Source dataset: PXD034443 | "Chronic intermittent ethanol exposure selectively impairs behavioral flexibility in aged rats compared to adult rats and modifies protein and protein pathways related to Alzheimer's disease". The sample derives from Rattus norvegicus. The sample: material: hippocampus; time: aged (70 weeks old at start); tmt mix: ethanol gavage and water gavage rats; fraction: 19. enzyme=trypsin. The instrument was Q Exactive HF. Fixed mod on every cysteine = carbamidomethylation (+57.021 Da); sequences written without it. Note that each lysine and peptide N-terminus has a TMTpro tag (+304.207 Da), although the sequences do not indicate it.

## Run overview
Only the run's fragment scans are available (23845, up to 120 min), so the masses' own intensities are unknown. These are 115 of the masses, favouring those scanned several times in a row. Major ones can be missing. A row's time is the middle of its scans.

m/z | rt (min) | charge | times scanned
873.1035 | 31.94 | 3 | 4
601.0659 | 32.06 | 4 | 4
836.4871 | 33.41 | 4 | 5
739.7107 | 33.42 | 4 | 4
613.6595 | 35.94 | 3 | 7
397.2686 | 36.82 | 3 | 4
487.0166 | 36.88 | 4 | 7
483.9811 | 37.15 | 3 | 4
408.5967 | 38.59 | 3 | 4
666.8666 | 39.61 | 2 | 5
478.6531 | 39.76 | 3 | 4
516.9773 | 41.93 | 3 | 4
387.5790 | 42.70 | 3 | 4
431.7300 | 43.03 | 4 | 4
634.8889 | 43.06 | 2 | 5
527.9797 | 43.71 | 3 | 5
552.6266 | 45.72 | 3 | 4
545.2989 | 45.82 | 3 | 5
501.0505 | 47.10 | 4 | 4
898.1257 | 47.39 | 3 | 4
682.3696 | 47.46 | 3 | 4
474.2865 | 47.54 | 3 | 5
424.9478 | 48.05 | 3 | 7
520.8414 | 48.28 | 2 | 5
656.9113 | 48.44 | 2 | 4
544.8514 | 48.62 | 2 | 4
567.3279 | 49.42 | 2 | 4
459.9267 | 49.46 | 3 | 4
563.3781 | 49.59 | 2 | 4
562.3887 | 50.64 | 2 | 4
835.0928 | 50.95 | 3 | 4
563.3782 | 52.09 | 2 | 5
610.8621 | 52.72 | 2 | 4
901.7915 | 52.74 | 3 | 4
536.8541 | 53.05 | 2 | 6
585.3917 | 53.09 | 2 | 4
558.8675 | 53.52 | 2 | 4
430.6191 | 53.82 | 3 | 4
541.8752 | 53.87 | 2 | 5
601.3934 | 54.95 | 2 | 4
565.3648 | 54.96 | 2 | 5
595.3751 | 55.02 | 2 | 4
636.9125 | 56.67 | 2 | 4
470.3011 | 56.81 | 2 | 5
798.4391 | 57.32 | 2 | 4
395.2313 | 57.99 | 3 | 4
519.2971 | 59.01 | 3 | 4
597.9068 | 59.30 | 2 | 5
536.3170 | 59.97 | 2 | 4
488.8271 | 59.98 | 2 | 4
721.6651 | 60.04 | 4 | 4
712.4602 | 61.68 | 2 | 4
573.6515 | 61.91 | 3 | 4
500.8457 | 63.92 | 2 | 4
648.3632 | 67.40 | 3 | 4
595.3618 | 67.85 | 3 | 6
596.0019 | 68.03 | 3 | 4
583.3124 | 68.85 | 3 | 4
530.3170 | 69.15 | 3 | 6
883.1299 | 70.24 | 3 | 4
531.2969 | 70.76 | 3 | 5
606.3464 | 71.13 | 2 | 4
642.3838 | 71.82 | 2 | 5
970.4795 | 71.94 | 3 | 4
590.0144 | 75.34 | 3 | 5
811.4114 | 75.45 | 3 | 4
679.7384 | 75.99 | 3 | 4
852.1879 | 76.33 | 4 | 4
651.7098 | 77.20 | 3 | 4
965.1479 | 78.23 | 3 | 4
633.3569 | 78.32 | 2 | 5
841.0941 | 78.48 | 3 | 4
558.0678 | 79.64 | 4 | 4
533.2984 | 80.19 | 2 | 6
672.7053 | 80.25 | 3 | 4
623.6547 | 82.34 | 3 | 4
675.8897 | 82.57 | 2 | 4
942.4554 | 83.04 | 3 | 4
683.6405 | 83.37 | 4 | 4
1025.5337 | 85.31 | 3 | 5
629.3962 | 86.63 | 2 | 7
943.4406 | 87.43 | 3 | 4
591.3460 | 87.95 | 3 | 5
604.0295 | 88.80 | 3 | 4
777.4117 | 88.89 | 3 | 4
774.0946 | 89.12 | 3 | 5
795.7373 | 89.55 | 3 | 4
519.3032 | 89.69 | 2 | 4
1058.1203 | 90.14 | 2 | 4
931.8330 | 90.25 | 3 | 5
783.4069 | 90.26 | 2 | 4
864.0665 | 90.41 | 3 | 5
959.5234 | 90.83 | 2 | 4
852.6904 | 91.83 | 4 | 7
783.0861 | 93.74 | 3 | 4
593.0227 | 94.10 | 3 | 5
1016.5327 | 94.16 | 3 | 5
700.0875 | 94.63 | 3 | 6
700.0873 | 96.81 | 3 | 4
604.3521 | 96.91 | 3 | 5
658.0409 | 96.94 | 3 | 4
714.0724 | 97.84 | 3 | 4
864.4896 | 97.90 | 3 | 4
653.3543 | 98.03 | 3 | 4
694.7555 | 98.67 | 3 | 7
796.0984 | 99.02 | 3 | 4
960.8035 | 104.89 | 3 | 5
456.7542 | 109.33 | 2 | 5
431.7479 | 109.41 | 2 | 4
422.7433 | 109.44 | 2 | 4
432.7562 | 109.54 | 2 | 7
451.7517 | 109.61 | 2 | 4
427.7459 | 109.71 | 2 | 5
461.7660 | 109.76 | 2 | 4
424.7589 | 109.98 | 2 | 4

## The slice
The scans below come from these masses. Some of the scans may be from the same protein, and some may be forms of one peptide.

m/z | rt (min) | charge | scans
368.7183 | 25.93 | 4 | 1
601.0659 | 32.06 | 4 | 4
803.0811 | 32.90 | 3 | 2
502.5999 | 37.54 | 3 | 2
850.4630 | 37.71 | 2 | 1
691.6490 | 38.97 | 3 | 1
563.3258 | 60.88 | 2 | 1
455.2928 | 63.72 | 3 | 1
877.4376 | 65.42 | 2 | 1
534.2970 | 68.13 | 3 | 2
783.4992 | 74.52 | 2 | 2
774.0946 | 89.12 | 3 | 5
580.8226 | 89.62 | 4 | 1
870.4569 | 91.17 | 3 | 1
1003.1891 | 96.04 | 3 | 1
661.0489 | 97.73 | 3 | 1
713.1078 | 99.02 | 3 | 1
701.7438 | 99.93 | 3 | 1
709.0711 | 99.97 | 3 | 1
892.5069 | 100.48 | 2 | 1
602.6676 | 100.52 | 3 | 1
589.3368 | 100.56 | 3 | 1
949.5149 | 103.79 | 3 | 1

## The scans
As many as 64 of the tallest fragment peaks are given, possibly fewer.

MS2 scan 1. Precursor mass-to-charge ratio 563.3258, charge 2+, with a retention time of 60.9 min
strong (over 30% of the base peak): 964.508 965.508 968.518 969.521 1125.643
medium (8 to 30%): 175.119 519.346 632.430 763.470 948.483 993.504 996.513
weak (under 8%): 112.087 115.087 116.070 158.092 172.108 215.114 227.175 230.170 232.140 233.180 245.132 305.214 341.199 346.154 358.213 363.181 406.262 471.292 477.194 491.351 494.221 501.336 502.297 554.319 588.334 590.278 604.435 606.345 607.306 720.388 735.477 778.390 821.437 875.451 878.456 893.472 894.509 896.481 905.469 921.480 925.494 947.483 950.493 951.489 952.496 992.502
Peptide candidates:
- TILMMGR, 99%
Ion assignments:
- 1125.643: p
- 632.430: b3
- 763.470: b4
- 175.119: y1
- 519.346: b2
- 346.154: y3-NH3
- 406.262: b1
- 215.114: y2-NH3
- 158.092: y1-NH3
- 720.388: y6
- 607.306: y5
- 494.221: y4
- 232.140: y2
- 112.087: immonium R-NH3
- 363.181: y3
- 305.214: intact tag
- 477.194: y4-NH3
- 894.509: b5
- 604.435: a3
- 735.477: a4
- 590.278: y5-NH3
- 491.351: a2
- 501.336: b2-H2O
- 554.319: p-H2O²⁺

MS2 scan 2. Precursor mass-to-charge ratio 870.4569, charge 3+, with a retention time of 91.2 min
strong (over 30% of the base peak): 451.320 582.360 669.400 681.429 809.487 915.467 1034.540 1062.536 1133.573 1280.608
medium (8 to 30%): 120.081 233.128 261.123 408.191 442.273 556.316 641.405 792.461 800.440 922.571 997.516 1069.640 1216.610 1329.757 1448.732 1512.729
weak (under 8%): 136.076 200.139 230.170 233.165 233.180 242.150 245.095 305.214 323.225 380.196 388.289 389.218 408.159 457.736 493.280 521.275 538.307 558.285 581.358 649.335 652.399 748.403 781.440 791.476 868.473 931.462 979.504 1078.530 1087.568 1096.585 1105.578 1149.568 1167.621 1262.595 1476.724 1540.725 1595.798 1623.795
Peptide candidates:
- HNIMDFAM[+15.9949]PYFIQVMK, 99%
Ion assignments:
- 1133.573: b7
- 915.467: b5
- 1280.608: b8
- 582.360: y2
- 1062.536: b6
- 681.429: y3
- 809.487: y4
- 451.320: y1
- 669.400: b3
- 1034.540: a6
- 261.123: int. PY
- 233.128: int. PY-CO
- 1216.610: b8-CH4SO
- 408.191: int. PYF
- 922.571: y5
- 556.316: b2
- 800.440: b4
- 641.405: a3
- 792.461: y4-NH3
- 120.081: immonium F
- 1329.757: y8
- 1069.640: y6
- 442.273: b1
- 1512.729: a10
- 791.476: y4-H2O
- 1540.725: b10
- 1105.578: a7
- 649.335: int. PYFIQ
- 305.214: intact tag
- 1262.595: b8-H2O
- 1476.724: b10-CH4SO
- 521.275: int. PYFI
- 136.076: immonium Y
- 245.095: int. M[+15.9949]P
- 242.150: int. IQ
- 1623.795: b11-CH4SO
- 389.218: int. FIQ
- 408.159: int. M[+15.9949]PY
- 558.285: b7-H2O²⁺
- 748.403: int. PYFIQV
- 538.307: b2-H2O

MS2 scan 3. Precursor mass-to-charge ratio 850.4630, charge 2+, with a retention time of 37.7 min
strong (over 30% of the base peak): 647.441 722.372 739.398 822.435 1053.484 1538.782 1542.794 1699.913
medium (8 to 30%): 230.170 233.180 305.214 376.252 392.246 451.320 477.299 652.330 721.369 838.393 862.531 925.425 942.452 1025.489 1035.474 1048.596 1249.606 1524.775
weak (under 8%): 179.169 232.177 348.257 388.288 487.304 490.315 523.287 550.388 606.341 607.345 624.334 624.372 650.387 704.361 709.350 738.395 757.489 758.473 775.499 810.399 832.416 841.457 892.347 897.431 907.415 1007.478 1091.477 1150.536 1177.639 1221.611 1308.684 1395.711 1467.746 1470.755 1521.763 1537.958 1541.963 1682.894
Peptide candidates:
- SMEGESQPVK, 99%
Ion assignments:
- 1699.913: p
- 647.441: y3
- 1053.484: b7
- 451.320: y1
- 838.393: b5
- 925.425: b6
- 1249.606: b9
- 652.330: b3
- 1035.474: b7-H2O
- 305.214: intact tag
- 1025.489: a7
- 862.531: y5
- 392.246: b1
- 1048.596: y7
- 841.457: p-H2O²⁺
- 523.287: b2
- 810.399: a5
- 709.350: b4
- 758.473: y4-NH3
- 1308.684: y9
- 1221.611: a9
- 1150.536: b8
- 1177.639: y8
- 775.499: y4
- 907.415: b6-H2O
- 624.334: a3
- 550.388: y2
- 757.489: y4-H2O
- 897.431: a6

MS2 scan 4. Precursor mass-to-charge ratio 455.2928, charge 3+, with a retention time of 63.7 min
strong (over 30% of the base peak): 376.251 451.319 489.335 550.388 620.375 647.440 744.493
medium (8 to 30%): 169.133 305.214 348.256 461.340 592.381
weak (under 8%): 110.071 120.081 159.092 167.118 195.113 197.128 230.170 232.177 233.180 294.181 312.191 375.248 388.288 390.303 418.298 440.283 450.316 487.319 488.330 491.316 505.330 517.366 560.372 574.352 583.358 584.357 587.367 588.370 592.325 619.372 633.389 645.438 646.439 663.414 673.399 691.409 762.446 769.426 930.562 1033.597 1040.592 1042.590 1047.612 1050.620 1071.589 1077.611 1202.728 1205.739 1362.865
Peptide candidates:
- ALMPPVK, 99%
Ion assignments:
- 489.335: b2
- 647.440: y3
- 620.375: b3
- 451.319: y1
- 376.251: b1
- 744.493: y4
- 550.388: y2
- 169.133: int. PV-CO
- 592.381: a3
- 461.340: a2
- 348.256: a1
- 305.214: intact tag
- 197.128: int. PV
- 195.113: int. PP
- 294.181: int. PPV
- 167.118: int. PP-CO

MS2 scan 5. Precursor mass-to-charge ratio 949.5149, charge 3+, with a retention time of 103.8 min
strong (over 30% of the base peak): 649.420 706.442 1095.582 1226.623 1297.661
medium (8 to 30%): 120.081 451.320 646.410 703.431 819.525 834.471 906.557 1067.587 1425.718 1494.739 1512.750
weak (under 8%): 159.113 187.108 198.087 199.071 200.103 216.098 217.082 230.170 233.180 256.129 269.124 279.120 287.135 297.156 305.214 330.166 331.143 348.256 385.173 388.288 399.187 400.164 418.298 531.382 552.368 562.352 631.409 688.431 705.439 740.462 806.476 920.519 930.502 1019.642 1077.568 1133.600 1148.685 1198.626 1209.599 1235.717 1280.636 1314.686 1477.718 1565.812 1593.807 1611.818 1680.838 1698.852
Peptide candidates:
- LLDGMNFMAQSVSELSLGPTK, 99%
Ion assignments:
- 1095.582: b7
- 706.442: y4
- 649.420: y3
- 1226.623: b8
- 1297.661: b9
- 1494.739: b11-H2O
- 120.081: immonium F
- 834.471: b5
- 906.557: y6
- 1512.750: b11
- 819.525: y5
- 451.320: y1
- 646.410: b3
- 1425.718: b10
- 703.431: b4
- 1067.587: a7
- 269.124: int. AQS-H2O
- 418.298: b1
- 1235.717: y9
- 1019.642: y7
- 531.382: b2
- 1593.807: b12-H2O
- 552.368: y2
- 198.087: int. QS-H2O
- 1209.599: b8-NH3
- 217.082: int. SE
- 688.431: y4-H2O
- 1077.568: b7-H2O
- 1280.636: b9-NH3
- 305.214: intact tag
- 930.502: b6-H2O
- 1198.626: a8
- 200.103: int. AQ
- 331.143: int. MAQ
- 806.476: a5
- 216.098: int. QS
- 287.135: int. AQS
- 199.071: int. SE-H2O
- 631.409: y3-H2O
- 1680.838: b13-H2O
- 256.129: int. GPT
- 330.166: int. SEL
- 1148.685: y8
- 187.108: int. SV
- 1698.852: b13
- 1611.818: b12
- 159.113: int. SV-CO

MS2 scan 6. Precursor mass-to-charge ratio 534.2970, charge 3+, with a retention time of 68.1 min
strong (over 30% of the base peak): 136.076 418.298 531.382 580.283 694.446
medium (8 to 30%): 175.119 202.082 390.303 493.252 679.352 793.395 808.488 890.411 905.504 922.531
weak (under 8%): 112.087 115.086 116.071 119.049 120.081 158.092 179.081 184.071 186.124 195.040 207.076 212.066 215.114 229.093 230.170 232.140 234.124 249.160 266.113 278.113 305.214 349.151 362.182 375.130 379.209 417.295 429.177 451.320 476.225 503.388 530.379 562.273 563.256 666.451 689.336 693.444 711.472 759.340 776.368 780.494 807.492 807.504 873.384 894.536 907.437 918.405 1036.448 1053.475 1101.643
Peptide candidates:
- LLYNNVSNFGR, 99%
Ion assignments:
- 580.283: y5
- 531.382: b2
- 136.076: immonium Y
- 418.298: b1
- 694.446: b3
- 808.488: b4
- 679.352: y6
- 922.531: b5
- 493.252: y4
- 793.395: y7
- 905.504: b5-NH3
- 390.303: a1
- 202.082: int. SN
- 175.119: y1
- 890.411: y8-NH3
- 379.209: y3
- 305.214: intact tag
- 362.182: y3-NH3
- 120.081: immonium F
- 907.437: y8
- 666.451: a3
- 158.092: y1-NH3
- 776.368: y7-NH3
- 278.113: int. YN
- 476.225: y4-NH3
- 232.140: y2
- 503.388: a2
- 563.256: y5-NH3
- 229.093: int. NN
- 894.536: a5
- 215.114: y2-NH3
- 780.494: a4
- 184.071: int. SN-H2O
- 112.087: immonium R-NH3
- 1053.475: y9-NH3
- 349.151: int. SNF
- 562.273: y5-H2O

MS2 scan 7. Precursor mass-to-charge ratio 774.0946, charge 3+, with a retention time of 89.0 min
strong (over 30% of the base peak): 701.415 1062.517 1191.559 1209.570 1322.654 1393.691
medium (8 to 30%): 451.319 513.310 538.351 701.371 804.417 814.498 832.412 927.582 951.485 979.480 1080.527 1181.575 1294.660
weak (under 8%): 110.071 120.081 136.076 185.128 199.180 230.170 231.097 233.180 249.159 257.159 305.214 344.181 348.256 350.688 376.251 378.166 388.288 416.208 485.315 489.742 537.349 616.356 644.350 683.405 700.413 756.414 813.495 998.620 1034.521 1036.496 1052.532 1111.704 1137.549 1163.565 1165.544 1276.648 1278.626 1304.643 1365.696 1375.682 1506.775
Peptide candidates:
- AHMGMFTELAILYSK, 99%
Ion assignments:
- 1209.570: b8
- 1322.654: b9
- 1191.559: b8-H2O
- 1062.517: b7-H2O
- 1393.691: b10
- 701.415: y3
- 538.351: y2
- 832.412: b5
- 814.498: y4
- 979.480: b6
- 701.371: b4
- 1080.527: b7
- 451.319: y1
- 1181.575: a8
- 951.485: a6
- 804.417: a5
- 1294.660: a9
- 927.582: y5
- 513.310: b2
- 644.350: b3
- 1304.643: b9-H2O
- 998.620: y6
- 1375.682: b10-H2O
- 376.251: b1
- 136.076: immonium Y
- 120.081: immonium F
- 1052.532: a7
- 1506.775: b11
- 305.214: intact tag
- 344.181: int. TEL
- 683.405: y3-H2O
- 257.159: b2²⁺
- 1365.696: a10
- 110.071: immonium H
- 185.128: int. LA
- 231.097: int. TE
- 1111.704: y7
- 485.315: a2
- 378.166: int. FTE
- 348.256: a1
- 616.356: a3

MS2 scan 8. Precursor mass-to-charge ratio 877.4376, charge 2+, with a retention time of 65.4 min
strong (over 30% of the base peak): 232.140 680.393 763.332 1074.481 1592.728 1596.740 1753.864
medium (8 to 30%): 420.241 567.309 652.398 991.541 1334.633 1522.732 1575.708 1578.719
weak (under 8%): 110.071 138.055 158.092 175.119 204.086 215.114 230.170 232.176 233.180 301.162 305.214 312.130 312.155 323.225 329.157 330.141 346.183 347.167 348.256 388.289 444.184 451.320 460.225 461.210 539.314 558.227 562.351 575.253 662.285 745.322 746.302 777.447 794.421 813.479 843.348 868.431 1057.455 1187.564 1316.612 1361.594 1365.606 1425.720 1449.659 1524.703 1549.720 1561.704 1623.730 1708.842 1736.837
Peptide candidates:
- DFLPVDTSNNN[+0.9840]GR, 99%
Ion assignments:
- 1753.864: p
- 232.140: y2
- 763.332: y7
- 680.393: b3
- 1074.481: y10
- 567.309: b2
- 1334.633: y12
- 420.241: b1
- 991.541: b6
- 652.398: a3
- 1522.732: b11
- 347.167: y3
- 175.119: y1
- 305.214: intact tag
- 1187.564: y11
- 329.157: y3-H2O
- 539.314: a2
- 868.431: p-H2O²⁺
- 1057.455: y10-NH3
- 215.114: y2-NH3
- 777.447: b4
- 158.092: y1-NH3
- 444.184: y4-NH3
- 461.210: y4
- 1316.612: y12-H2O
- 662.285: y6
- 746.302: y7-NH3
- 558.227: y5-NH3
- 312.155: int. PVD
- 575.253: y5
- 745.322: y7-H2O
- 330.141: y3-NH3

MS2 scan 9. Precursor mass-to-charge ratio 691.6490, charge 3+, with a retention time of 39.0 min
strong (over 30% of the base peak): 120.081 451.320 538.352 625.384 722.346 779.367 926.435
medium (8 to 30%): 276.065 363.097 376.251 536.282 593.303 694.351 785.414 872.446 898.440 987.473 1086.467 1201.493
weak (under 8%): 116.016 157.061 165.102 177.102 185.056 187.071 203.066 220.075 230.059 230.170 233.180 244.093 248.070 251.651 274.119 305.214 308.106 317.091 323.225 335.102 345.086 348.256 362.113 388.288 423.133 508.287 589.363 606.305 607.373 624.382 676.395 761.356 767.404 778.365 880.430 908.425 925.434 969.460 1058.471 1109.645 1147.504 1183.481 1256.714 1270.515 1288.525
Peptide candidates:
- ACGEGFCDSCSSK, 99%
Ion assignments:
- 779.367: b5
- 926.435: b6
- 625.384: y3
- 120.081: immonium F
- 722.346: b4
- 538.352: y2
- 451.320: y1
- 898.440: a6
- 785.414: y4
- 536.282: b2
- 276.065: int. CD
- 376.251: b1
- 872.446: y5
- 593.303: b3
- 987.473: y6
- 1201.493: b8
- 363.097: int. CDS
- 1086.467: b7
- 694.351: a4
- 345.086: int. CDS-H2O
- 248.070: int. SC
- 305.214: intact tag
- 1147.504: y7
- 761.356: b5-H2O
- 1270.515: b9-H2O
- 1288.525: b9
- 908.425: b6-H2O
- 244.093: int. GEG
- 607.373: y3-H2O
- 187.071: int. GE
- 185.056: int. DS-H2O
- 1058.471: a7
- 230.059: int. SC-H2O
- 203.066: int. DS
- 220.075: int. SC-CO
- 969.460: y6-H2O
- 1183.481: b8-H2O
- 423.133: int. FCD
- 508.287: a2
- 348.256: a1
- 308.106: int. FC
- 767.404: y4-H2O
- 335.102: int. SCS
- 317.091: int. SCS-H2O

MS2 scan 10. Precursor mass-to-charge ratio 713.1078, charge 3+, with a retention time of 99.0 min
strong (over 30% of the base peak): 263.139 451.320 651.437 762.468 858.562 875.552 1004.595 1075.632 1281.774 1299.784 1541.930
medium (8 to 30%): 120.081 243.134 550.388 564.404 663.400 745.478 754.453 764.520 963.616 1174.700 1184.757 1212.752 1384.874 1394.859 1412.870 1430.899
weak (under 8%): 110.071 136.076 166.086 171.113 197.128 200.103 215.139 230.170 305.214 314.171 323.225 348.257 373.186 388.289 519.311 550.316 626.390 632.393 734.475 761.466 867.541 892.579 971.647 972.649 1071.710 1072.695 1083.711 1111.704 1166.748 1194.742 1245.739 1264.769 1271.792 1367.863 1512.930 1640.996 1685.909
Peptide candidates:
- STLGVIEAVAQITVK, 99%
Ion assignments:
- 762.468: b5
- 451.320: y1
- 875.552: b6
- 1004.595: b7
- 1075.632: b8
- 651.437: y3
- 663.400: b4
- 550.388: y2
- 764.520: y4
- 243.134: int. IE
- 1174.700: b9
- 963.616: y6
- 305.214: intact tag
- 892.579: y5
- 200.103: int. AQ
- 1245.739: b10
- 314.171: int. IEA
- 197.128: int. TL-H2O
- 171.113: int. LG
- 734.475: a5
- 215.139: int. TL

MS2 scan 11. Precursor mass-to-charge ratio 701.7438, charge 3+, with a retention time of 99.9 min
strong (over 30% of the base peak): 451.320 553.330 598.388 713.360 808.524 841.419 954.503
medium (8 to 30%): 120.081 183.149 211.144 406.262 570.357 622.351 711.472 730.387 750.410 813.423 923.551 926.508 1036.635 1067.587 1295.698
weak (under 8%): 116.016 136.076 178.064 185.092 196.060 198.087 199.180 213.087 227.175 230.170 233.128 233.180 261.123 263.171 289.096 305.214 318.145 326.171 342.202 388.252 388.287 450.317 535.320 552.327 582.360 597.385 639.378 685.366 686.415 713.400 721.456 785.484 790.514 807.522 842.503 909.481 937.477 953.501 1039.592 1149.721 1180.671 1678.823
Peptide candidates:
- TFCQLILDPIFK, 99%
Ion assignments:
- 841.419: b4
- 808.524: y4
- 598.388: y2
- 954.503: b5
- 713.360: b3
- 553.330: b2
- 451.320: y1
- 183.149: int. PI-CO
- 1067.587: b6
- 711.472: y3
- 923.551: y5
- 1295.698: b8
- 406.262: b1
- 926.508: a5
- 211.144: int. PI
- 813.423: a4
- 1036.635: y6
- 120.081: immonium F
- 289.096: int. CQ
- 535.320: b2-H2O
- 305.214: intact tag
- 199.180: int. LI-CO
- 1180.671: b7
- 326.171: int. LDP
- 685.366: a3
- 213.087: int. DP
- 185.092: int. DP-CO
- 227.175: int. LI
- 342.202: int. ILD
- 937.477: b5-NH3
- 1039.592: a6
- 790.514: y4-H2O
- 1149.721: y7

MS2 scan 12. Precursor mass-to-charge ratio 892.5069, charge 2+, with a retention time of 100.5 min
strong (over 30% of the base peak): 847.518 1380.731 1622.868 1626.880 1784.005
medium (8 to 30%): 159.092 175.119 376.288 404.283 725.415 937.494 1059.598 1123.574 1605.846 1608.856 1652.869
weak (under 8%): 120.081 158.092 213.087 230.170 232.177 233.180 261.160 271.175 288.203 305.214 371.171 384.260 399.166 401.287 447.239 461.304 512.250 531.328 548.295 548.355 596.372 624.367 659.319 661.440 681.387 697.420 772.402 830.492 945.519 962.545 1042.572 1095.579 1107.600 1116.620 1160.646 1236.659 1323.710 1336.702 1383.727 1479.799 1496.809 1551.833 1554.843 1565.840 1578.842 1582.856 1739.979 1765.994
Peptide candidates:
- VGYTPDWIFLLR, 99%
Ion assignments:
- 1784.005: p
- 847.518: y6
- 1380.731: y11
- 937.494: b6
- 404.283: b1
- 1059.598: y8
- 725.415: b4
- 175.119: y1
- 1123.574: b7
- 376.288: a1
- 159.092: immonium W
- 624.367: b3
- 305.214: intact tag
- 1160.646: y9
- 461.304: b2
- 1323.710: y10
- 1236.659: b8
- 399.166: int. PDW
- 596.372: a3
- 271.175: y2-NH3
- 548.355: y4
- 1383.727: b9
- 659.319: int. PDWIF
- 661.440: y5
- 772.402: int. PDWIFL
- 120.081: immonium F
- 213.087: int. PD
- 531.328: y4-NH3
- 512.250: int. PDWI
- 401.287: y3
- 261.160: int. IF
- 945.519: y7-NH3
- 962.545: y7
- 1095.579: a7
- 288.203: y2
- 158.092: y1-NH3
- 697.420: a4
- 1042.572: y8-NH3
- 384.260: y3-NH3
- 447.239: int. WIF
- 1496.809: b10
- 830.492: y6-NH3

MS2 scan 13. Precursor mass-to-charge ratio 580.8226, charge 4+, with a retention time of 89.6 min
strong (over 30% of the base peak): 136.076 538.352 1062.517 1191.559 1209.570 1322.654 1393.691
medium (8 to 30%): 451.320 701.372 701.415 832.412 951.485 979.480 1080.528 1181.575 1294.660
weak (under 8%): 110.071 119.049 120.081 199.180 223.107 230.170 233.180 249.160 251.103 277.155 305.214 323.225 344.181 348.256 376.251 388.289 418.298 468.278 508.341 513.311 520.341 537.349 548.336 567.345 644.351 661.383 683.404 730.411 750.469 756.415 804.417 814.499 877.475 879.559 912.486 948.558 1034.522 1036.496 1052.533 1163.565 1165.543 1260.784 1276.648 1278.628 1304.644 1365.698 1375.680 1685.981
Same neutral mass as scan 7, at another charge. Recurring here: scan 7's b7, b8, b9, b10, y1, y2, y3 and y4.
Peptide candidates:
- AHMGMFTELAILYSK, 99%
Ion assignments:
- 1209.570: b8
- 1322.654: b9
- 1191.559: b8-H2O
- 538.352: y2
- 1062.517: b7-H2O
- 1393.691: b10
- 136.076: immonium Y
- 701.415: y3
- 451.320: y1
- 979.480: b6
- 832.412: b5
- 1080.528: b7
- 701.372: b4
- 1294.660: a9
- 1181.575: a8
- 951.485: a6
- 814.499: y4
- 513.311: b2
- 804.417: a5
- 120.081: immonium F
- 1304.644: b9-H2O
- 644.351: b3
- 305.214: intact tag
- 249.160: int. LY-CO
- 348.256: a1
- 683.404: y3-H2O
- 110.071: immonium H
- 1375.680: b10-H2O
- 376.251: b1
- 1052.533: a7
- 344.181: int. TEL
- 223.107: int. YS-CO
- 520.341: y2-H2O
- 251.103: int. YS
- 1365.698: a10
- 277.155: int. LY

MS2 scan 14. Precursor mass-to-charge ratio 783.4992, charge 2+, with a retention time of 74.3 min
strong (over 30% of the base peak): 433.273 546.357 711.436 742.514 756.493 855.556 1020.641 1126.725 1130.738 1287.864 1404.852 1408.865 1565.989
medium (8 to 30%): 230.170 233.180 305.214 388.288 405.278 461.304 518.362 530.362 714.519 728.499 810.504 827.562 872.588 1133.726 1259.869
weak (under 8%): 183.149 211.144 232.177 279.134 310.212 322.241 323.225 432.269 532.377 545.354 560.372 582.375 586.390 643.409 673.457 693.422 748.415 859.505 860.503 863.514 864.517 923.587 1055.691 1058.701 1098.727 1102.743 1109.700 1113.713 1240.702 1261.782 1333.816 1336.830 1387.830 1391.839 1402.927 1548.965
Peptide candidates:
- QLPLVKPY, 99%
Ion assignments:
- 1565.989: p
- 433.273: b1
- 546.357: b2
- 1287.864: b6
- 1020.641: y6
- 742.514: int. PLVK
- 855.556: b5
- 756.493: b4
- 711.436: y3
- 305.214: intact tag
- 518.362: a2
- 810.504: y4
- 728.499: a4
- 405.278: a1
- 530.362: int. KP
- 1133.726: y7
- 1259.869: a6
- 827.562: a5
- 532.377: int. VK
- 279.134: y2
- 693.422: y3-H2O
- 643.409: b3
- 211.144: int. LP
- 923.587: y5
- 310.212: int. PLV
- 183.149: int. LP-CO

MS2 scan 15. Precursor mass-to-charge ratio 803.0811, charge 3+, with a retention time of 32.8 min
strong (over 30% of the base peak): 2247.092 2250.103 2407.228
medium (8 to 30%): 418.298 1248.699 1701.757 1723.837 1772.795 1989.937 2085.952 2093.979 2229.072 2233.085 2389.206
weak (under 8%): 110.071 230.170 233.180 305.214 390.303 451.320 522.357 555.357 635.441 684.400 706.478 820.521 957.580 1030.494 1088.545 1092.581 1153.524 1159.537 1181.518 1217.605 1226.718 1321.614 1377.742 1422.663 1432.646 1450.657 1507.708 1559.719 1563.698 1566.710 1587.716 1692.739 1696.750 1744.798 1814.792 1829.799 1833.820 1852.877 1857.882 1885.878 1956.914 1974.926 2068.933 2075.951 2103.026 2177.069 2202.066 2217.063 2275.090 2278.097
Peptide candidates:
- IHEGCEEPATHNALAK plus a sodium ion in place of a proton (+21.982 Da), site not determined, 90%
Ion assignments:
- 2407.228: p
- 1989.937: y15
- 1701.757: b12
- 418.298: b1
- 1723.837: y13
- 1772.795: b13
- 522.357: y2
- 451.320: y1
- 1852.877: y14
- 305.214: intact tag
- 390.303: a1
- 1885.878: b14
- 110.071: immonium H
- 706.478: y4
- 1587.716: b11
- 635.441: y3
- 684.400: b3
- 820.521: y5
- 1956.914: b15
- 555.357: b2
- 1450.657: b10
- 1377.742: y10
- 1432.646: b10-H2O
- 1181.518: b7
- 1030.494: b6
- 1559.719: a11
- 1422.663: a10
- 1226.718: y9
- 1744.798: a13
- 1857.882: a14
- 957.580: y6
- 1153.524: a7

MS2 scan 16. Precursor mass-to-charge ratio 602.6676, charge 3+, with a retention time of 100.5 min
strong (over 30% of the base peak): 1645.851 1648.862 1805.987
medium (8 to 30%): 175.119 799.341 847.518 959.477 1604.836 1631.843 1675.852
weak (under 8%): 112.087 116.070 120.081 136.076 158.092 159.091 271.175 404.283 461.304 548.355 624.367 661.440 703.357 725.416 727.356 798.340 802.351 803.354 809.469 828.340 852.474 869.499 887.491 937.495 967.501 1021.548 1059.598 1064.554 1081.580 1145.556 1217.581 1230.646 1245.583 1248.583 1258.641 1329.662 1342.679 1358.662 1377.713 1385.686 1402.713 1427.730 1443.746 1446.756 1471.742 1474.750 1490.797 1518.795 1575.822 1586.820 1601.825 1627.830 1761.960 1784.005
Compared with scan 12, the neutral mass is about 21.98 Da heavier. Recurring here: that scan's b1, b2, b3, b4, y1, y4, y5 and y6. Shifted by that mass: that scan's b6 to 959.477, b7 to 1145.556, b8 to 1258.641, b10 to 1518.795, y8 to 1081.580.
Peptide candidates:
- VGYTPDWIFLLR, carrying a sodium ion in place of a proton (+21.982 Da) at an undetermined site, 90%
Ion assignments:
- 1805.987: p
- 847.518: y6
- 175.119: y1
- 959.477: b6
- 1064.554: y8-NH3
- 1385.686: y11-NH3
- 1258.641: b8
- 120.081: immonium F
- 461.304: b2
- 624.367: b3
- 1518.795: b10
- 136.076: immonium Y
- 1145.556: b7
- 271.175: y2-NH3
- 1402.713: y11
- 548.355: y4
- 158.092: y1-NH3
- 1081.580: y8
- 661.440: y5
- 725.416: b4
- 159.091: immonium W
- 1490.797: a10
- 967.501: y7-NH3
- 404.283: b1
- 1230.646: a8
- 112.087: immonium R-NH3

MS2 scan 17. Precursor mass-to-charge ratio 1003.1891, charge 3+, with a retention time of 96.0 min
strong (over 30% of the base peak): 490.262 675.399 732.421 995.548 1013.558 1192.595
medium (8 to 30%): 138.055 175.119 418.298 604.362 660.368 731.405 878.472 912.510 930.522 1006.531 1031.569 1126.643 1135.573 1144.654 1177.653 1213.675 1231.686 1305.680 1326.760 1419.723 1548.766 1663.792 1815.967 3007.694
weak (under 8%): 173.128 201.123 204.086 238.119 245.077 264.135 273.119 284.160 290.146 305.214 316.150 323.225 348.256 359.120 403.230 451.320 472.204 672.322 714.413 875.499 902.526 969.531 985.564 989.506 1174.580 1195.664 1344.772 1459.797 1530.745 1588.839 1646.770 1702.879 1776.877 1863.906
Peptide candidates:
- LGEAGPTTLSIDENIGEQFAAVSIDR, 99%
Ion assignments:
- 1192.595: y11
- 1013.558: b8-H2O
- 732.421: b5
- 490.262: y4
- 675.399: b4
- 1213.675: b10-H2O
- 1144.654: b9
- 930.522: b7
- 175.119: y1
- 1031.569: b8
- 1231.686: b10
- 604.362: b3
- 1126.643: b9-H2O
- 878.472: y8
- 1006.531: y9
- 660.368: y6
- 1663.792: y15
- 1305.680: y12
- 731.405: y7
- 1419.723: y13
- 1135.573: y10
- 1815.967: b15
- 912.510: b7-H2O
- 418.298: b1
- 1326.760: b11-H2O
- 1548.766: y14
- 290.146: y2
- 1344.772: b11
- 1863.906: y17
- 359.120: int. DEN
- 1459.797: b12
- 1702.879: b14
- 1174.580: y11-H2O
- 403.230: y3
- 245.077: int. DE
- 173.128: int. LS-CO
- 714.413: b5-H2O
- 1530.745: y14-H2O
- 201.123: int. LS
- 902.526: a7
- 273.119: y2-NH3
- 1646.770: y15-NH3
- 1776.877: y16
- 1588.839: b13
- 472.204: int. IDEN
- 316.150: int. SID
- 989.506: y9-NH3
- 305.214: intact tag

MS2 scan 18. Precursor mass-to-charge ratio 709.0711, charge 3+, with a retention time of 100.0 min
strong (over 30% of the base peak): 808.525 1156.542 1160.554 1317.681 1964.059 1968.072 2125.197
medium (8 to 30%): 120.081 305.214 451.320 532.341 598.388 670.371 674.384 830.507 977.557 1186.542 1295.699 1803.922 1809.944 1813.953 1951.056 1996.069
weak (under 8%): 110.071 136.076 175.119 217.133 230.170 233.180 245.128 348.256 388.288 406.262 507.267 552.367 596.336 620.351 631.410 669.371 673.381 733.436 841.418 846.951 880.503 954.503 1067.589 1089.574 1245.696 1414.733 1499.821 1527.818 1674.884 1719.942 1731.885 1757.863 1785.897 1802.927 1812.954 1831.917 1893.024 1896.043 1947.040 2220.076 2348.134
Against scan 11, the neutral mass is about 21.98 Da heavier. Shared peaks include that scan's b1, b4, b5, b6, y1, y2 and y4. Shifted by that mass: scan 11's b8 to 1317.681.
Peptide candidates:
- TFCQLILDPIFK, carrying a sodium ion in place of a proton (+21.982 Da) at an undetermined site, 90%
Ion assignments:
- 2125.197: p
- 1317.681: b8
- 808.525: y4
- 120.081: immonium F
- 451.320: y1
- 598.388: y2
- 305.214: intact tag
- 1499.821: a10
- 841.418: b4
- 954.503: b5
- 1527.818: b10
- 406.262: b1
- 1414.733: b9
- 1719.942: y11
- 1674.884: b11
- 1067.589: b6

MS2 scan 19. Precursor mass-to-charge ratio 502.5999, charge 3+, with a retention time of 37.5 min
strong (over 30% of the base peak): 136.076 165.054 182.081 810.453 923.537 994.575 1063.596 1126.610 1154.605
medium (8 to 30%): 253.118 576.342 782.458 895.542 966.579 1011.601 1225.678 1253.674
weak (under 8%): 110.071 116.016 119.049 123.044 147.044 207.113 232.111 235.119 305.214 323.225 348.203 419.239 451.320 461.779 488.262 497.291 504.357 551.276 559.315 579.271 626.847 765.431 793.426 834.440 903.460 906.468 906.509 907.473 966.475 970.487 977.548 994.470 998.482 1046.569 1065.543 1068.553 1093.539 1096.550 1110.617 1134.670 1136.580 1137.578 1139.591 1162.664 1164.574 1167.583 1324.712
Peptide candidates:
- RDPHLACVAY, 99%
Ion assignments:
- 1154.605: b7
- 994.575: b6
- 1126.610: a7
- 182.081: y1
- 810.453: b4
- 136.076: immonium Y
- 923.537: b5
- 1225.678: a8
- 576.342: b2
- 895.542: a5
- 1253.674: b8
- 966.579: a6
- 782.458: a4
- 253.118: y2
- 110.071: immonium H
- 1137.578: b7-NH3
- 559.315: b2-NH3
- 1324.712: b9
- 235.119: int. PH
- 793.426: b4-NH3
- 977.548: b6-NH3
- 579.271: int. PHLAC
- 419.239: int. PHLA
- 906.509: b5-NH3
- 305.214: intact tag
- 348.203: int. PHL

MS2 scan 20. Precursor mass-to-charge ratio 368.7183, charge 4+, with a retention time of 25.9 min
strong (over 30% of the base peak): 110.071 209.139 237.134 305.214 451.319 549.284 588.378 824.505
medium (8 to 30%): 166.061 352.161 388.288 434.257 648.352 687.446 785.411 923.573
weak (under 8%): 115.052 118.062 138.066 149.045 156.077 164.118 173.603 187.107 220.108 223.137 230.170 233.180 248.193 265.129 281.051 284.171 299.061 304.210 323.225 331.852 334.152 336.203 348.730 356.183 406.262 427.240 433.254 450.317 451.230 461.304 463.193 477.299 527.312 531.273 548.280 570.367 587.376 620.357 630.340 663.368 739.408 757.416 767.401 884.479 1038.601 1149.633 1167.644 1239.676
Peptide candidates:
- EDVHVHK, 99%
Ion assignments:
- 110.071: immonium H
- 588.378: y2
- 549.284: b2
- 305.214: intact tag
- 451.319: y1
- 237.134: int. VH
- 824.505: y4
- 209.139: int. VH-CO
- 434.257: b1
- 648.352: b3
- 785.411: b4
- 687.446: y3
- 352.161: int. DVH
- 923.573: y5
- 1038.601: y6
- 531.273: b2-H2O
- 406.262: a1
- 757.416: a4
- 884.479: b5
- 336.203: int. VHV
- 451.230: int. DVHV
- 620.357: a3
- 767.401: b4-H2O
- 570.367: y2-H2O
- 630.340: b3-H2O

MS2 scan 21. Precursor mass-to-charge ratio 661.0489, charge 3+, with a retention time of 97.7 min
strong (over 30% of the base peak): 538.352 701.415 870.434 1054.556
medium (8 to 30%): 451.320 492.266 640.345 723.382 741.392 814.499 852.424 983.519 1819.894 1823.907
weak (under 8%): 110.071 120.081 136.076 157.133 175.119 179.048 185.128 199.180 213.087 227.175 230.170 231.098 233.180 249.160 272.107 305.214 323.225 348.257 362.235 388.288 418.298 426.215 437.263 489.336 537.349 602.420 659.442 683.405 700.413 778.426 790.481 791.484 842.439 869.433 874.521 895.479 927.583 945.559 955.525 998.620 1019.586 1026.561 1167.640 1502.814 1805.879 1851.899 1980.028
Against scan 13, the neutral mass is about 339.14 Da lighter. Recurring here: that scan's y1, y2, y3 and y4. Moved by the same mass: that scan's b4 to 362.235 (b1 here), b6 to 640.345 (b3 here), b7 to 741.392 (b4 here), b8 to 870.434 (b5 here), b9 to 983.519 (b6 here).
Peptide candidates:
- GMFTELAILYSK, 99%
Ion assignments:
- 870.434: b5
- 1054.556: b7
- 701.415: y3
- 538.352: y2
- 852.424: b5-H2O
- 723.382: b4-H2O
- 451.320: y1
- 814.499: y4
- 741.392: b4
- 983.519: b6
- 640.345: b3
- 136.076: immonium Y
- 120.081: immonium F
- 1167.640: b8
- 927.583: y5
- 305.214: intact tag
- 842.439: a5
- 213.087: int. TE-H2O
- 683.405: y3-H2O
- 157.133: int. LA-CO
- 231.098: int. TE
- 185.128: int. LA
- 955.525: a6
- 199.180: int. IL-CO
- 1026.561: a7
- 362.235: b1
- 998.620: y6
- 227.175: int. IL

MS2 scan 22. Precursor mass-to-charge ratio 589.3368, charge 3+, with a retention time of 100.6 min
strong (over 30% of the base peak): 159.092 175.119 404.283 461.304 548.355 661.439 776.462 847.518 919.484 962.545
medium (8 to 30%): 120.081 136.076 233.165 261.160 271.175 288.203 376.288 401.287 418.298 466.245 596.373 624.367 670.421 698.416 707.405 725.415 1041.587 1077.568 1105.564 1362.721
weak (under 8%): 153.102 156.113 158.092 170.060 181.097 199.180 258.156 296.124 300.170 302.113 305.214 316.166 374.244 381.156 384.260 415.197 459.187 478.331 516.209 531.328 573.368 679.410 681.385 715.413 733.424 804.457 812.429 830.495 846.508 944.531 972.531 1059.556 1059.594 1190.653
Compared with scan 12, this peptide measures about 18.01 Da lighter. Shared peaks include that scan's b3, b4, y1, y2, y3, y4, y5 and y6. Shifted by that mass: scan 12's b6 to 919.484, b7 to 1105.564, y7 to 944.531, y8 to 1041.587, y11 to 1362.721.
Peptide candidates:
- VGYTPD[-18.0106]WIFLLR, 65%
- VGYT[-18.0106]PDWIFLLR, 10%
The peaks do not settle the modification site.
Ion assignments under the best match:
- 548.355: y4
- 919.484: b6
- 159.092: immonium W
- 661.439: y5
- 461.304: b2
- 847.518: y6
- 175.119: y1
- 404.283: b1
- 136.076: immonium Y
- 624.367: b3
- 271.175: y2-NH3
- 1041.587: y8
- 401.287: y3
- 1077.568: a7
- 261.160: int. IF
- 596.373: a3
- 120.081: immonium F
- 725.415: b4
- 1105.564: b7
- 707.405: b4-H2O
- 1362.721: y11
- 376.288: a1
- 288.203: y2
- 233.165: int. IF-CO
- 305.214: intact tag
- 531.328: y4-NH3
- 384.260: y3-NH3
- 804.457: b5-H2O
- 381.156: int. PD[-18.0106]W
- 158.092: y1-NH3
- 944.531: y7
- 459.187: int. YTPD[-18.0106]
- 374.244: int. IFL
- 830.495: y6-NH3
- 300.170: int. WI
- 296.124: int. TPD[-18.0106]

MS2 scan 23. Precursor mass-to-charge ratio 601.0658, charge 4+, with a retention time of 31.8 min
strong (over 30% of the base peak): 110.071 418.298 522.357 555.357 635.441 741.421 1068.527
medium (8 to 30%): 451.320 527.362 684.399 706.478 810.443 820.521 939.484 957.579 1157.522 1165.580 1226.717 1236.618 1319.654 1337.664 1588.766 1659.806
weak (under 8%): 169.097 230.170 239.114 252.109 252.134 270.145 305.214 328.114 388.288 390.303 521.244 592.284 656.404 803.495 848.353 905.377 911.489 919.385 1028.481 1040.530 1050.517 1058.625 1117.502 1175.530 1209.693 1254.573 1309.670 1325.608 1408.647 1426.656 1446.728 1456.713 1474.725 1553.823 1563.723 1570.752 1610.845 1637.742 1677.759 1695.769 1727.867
Peptide candidates: unidentified

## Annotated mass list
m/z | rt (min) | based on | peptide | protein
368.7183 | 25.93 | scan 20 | EDVHVHK | Pam
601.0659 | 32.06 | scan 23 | unknown | -
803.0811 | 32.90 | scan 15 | IHEGCEEPATHNALAK with a sodium ion in place of a proton (+21.982 Da) (unlocalised) | Cltc
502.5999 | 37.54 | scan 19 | RDPHLACVAY | Cltc
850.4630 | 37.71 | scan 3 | SMEGESQPVK | Cltc
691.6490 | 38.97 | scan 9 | ACGEGFCDSCSSK | Zfyve1
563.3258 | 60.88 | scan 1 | TILMMGR | Eef2
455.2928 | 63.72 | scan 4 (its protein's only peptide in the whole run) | ALMPPVK | Arhgap12 (rests on one peptide)
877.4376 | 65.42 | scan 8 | DFLPVDTSNNN[+0.9840]GR | Ptprd
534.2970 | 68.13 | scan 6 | LLYNNVSNFGR | Cltc
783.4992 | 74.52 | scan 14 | QLPLVKPY | Cltc
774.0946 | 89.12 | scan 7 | AHMGMFTELAILYSK | Cltc
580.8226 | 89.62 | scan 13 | AHMGMFTELAILYSK | Cltc
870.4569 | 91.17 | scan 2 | HNIMDFAM[+15.9949]PYFIQVMK | Cltc
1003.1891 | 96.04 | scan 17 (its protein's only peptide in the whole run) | LGEAGPTTLSIDENIGEQFAAVSIDR | Lama5 (rests on one peptide)
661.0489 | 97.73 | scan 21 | GMFTELAILYSK | Cltc
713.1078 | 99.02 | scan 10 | STLGVIEAVAQITVK | Ptprd
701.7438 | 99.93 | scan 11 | TFCQLILDPIFK | Eef2
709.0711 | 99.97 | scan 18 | TFCQLILDPIFK + a sodium ion in place of a proton (+21.982 Da) (site open) | Eef2
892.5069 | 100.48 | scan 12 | VGYTPDWIFLLR | Cltc
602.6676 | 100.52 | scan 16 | VGYTPDWIFLLR and a sodium ion in place of a proton (+21.982 Da), position not fixed by the fragments | Cltc
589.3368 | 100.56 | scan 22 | VGYTPD[-18.0106]WIFLLR (uncertain) | Cltc, if the peptide is right
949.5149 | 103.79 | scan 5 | LLDGMNFMAQSVSELSLGPTK | Zfyve1

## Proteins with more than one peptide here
- Scans 1, 11 and 18: 2 peptides of Elongation factor 2 (Eef2, P05197). These scans cover residues 288-299 and 450-456 of its 858 residues.
- Scans 2, 3, 6, 7, 12, 13, 14, 15, 16, 19 and 21: 9 peptides of Clathrin heavy chain 1 (Cltc, P11442). These scans cover residues 131-140, 508-519, 866-881, 912-921, 1216-1226, 1312-1326, 1444-1451 and 1589-1604 of its 1675 residues. Scan 22 may belong here too.
- Scans 5 and 9: 2 peptides of Zinc finger FYVE domain-containing protein 1 (Zfyve1, D4A3T4). These scans cover residues 560-580 and 622-634 of its 777 residues.
- Scans 8 and 10: 2 peptides of protein-tyrosine-phosphatase (Ptprd, A0ABK0LD14). These scans cover residues 169-181 and 309-323 of its 1929 residues.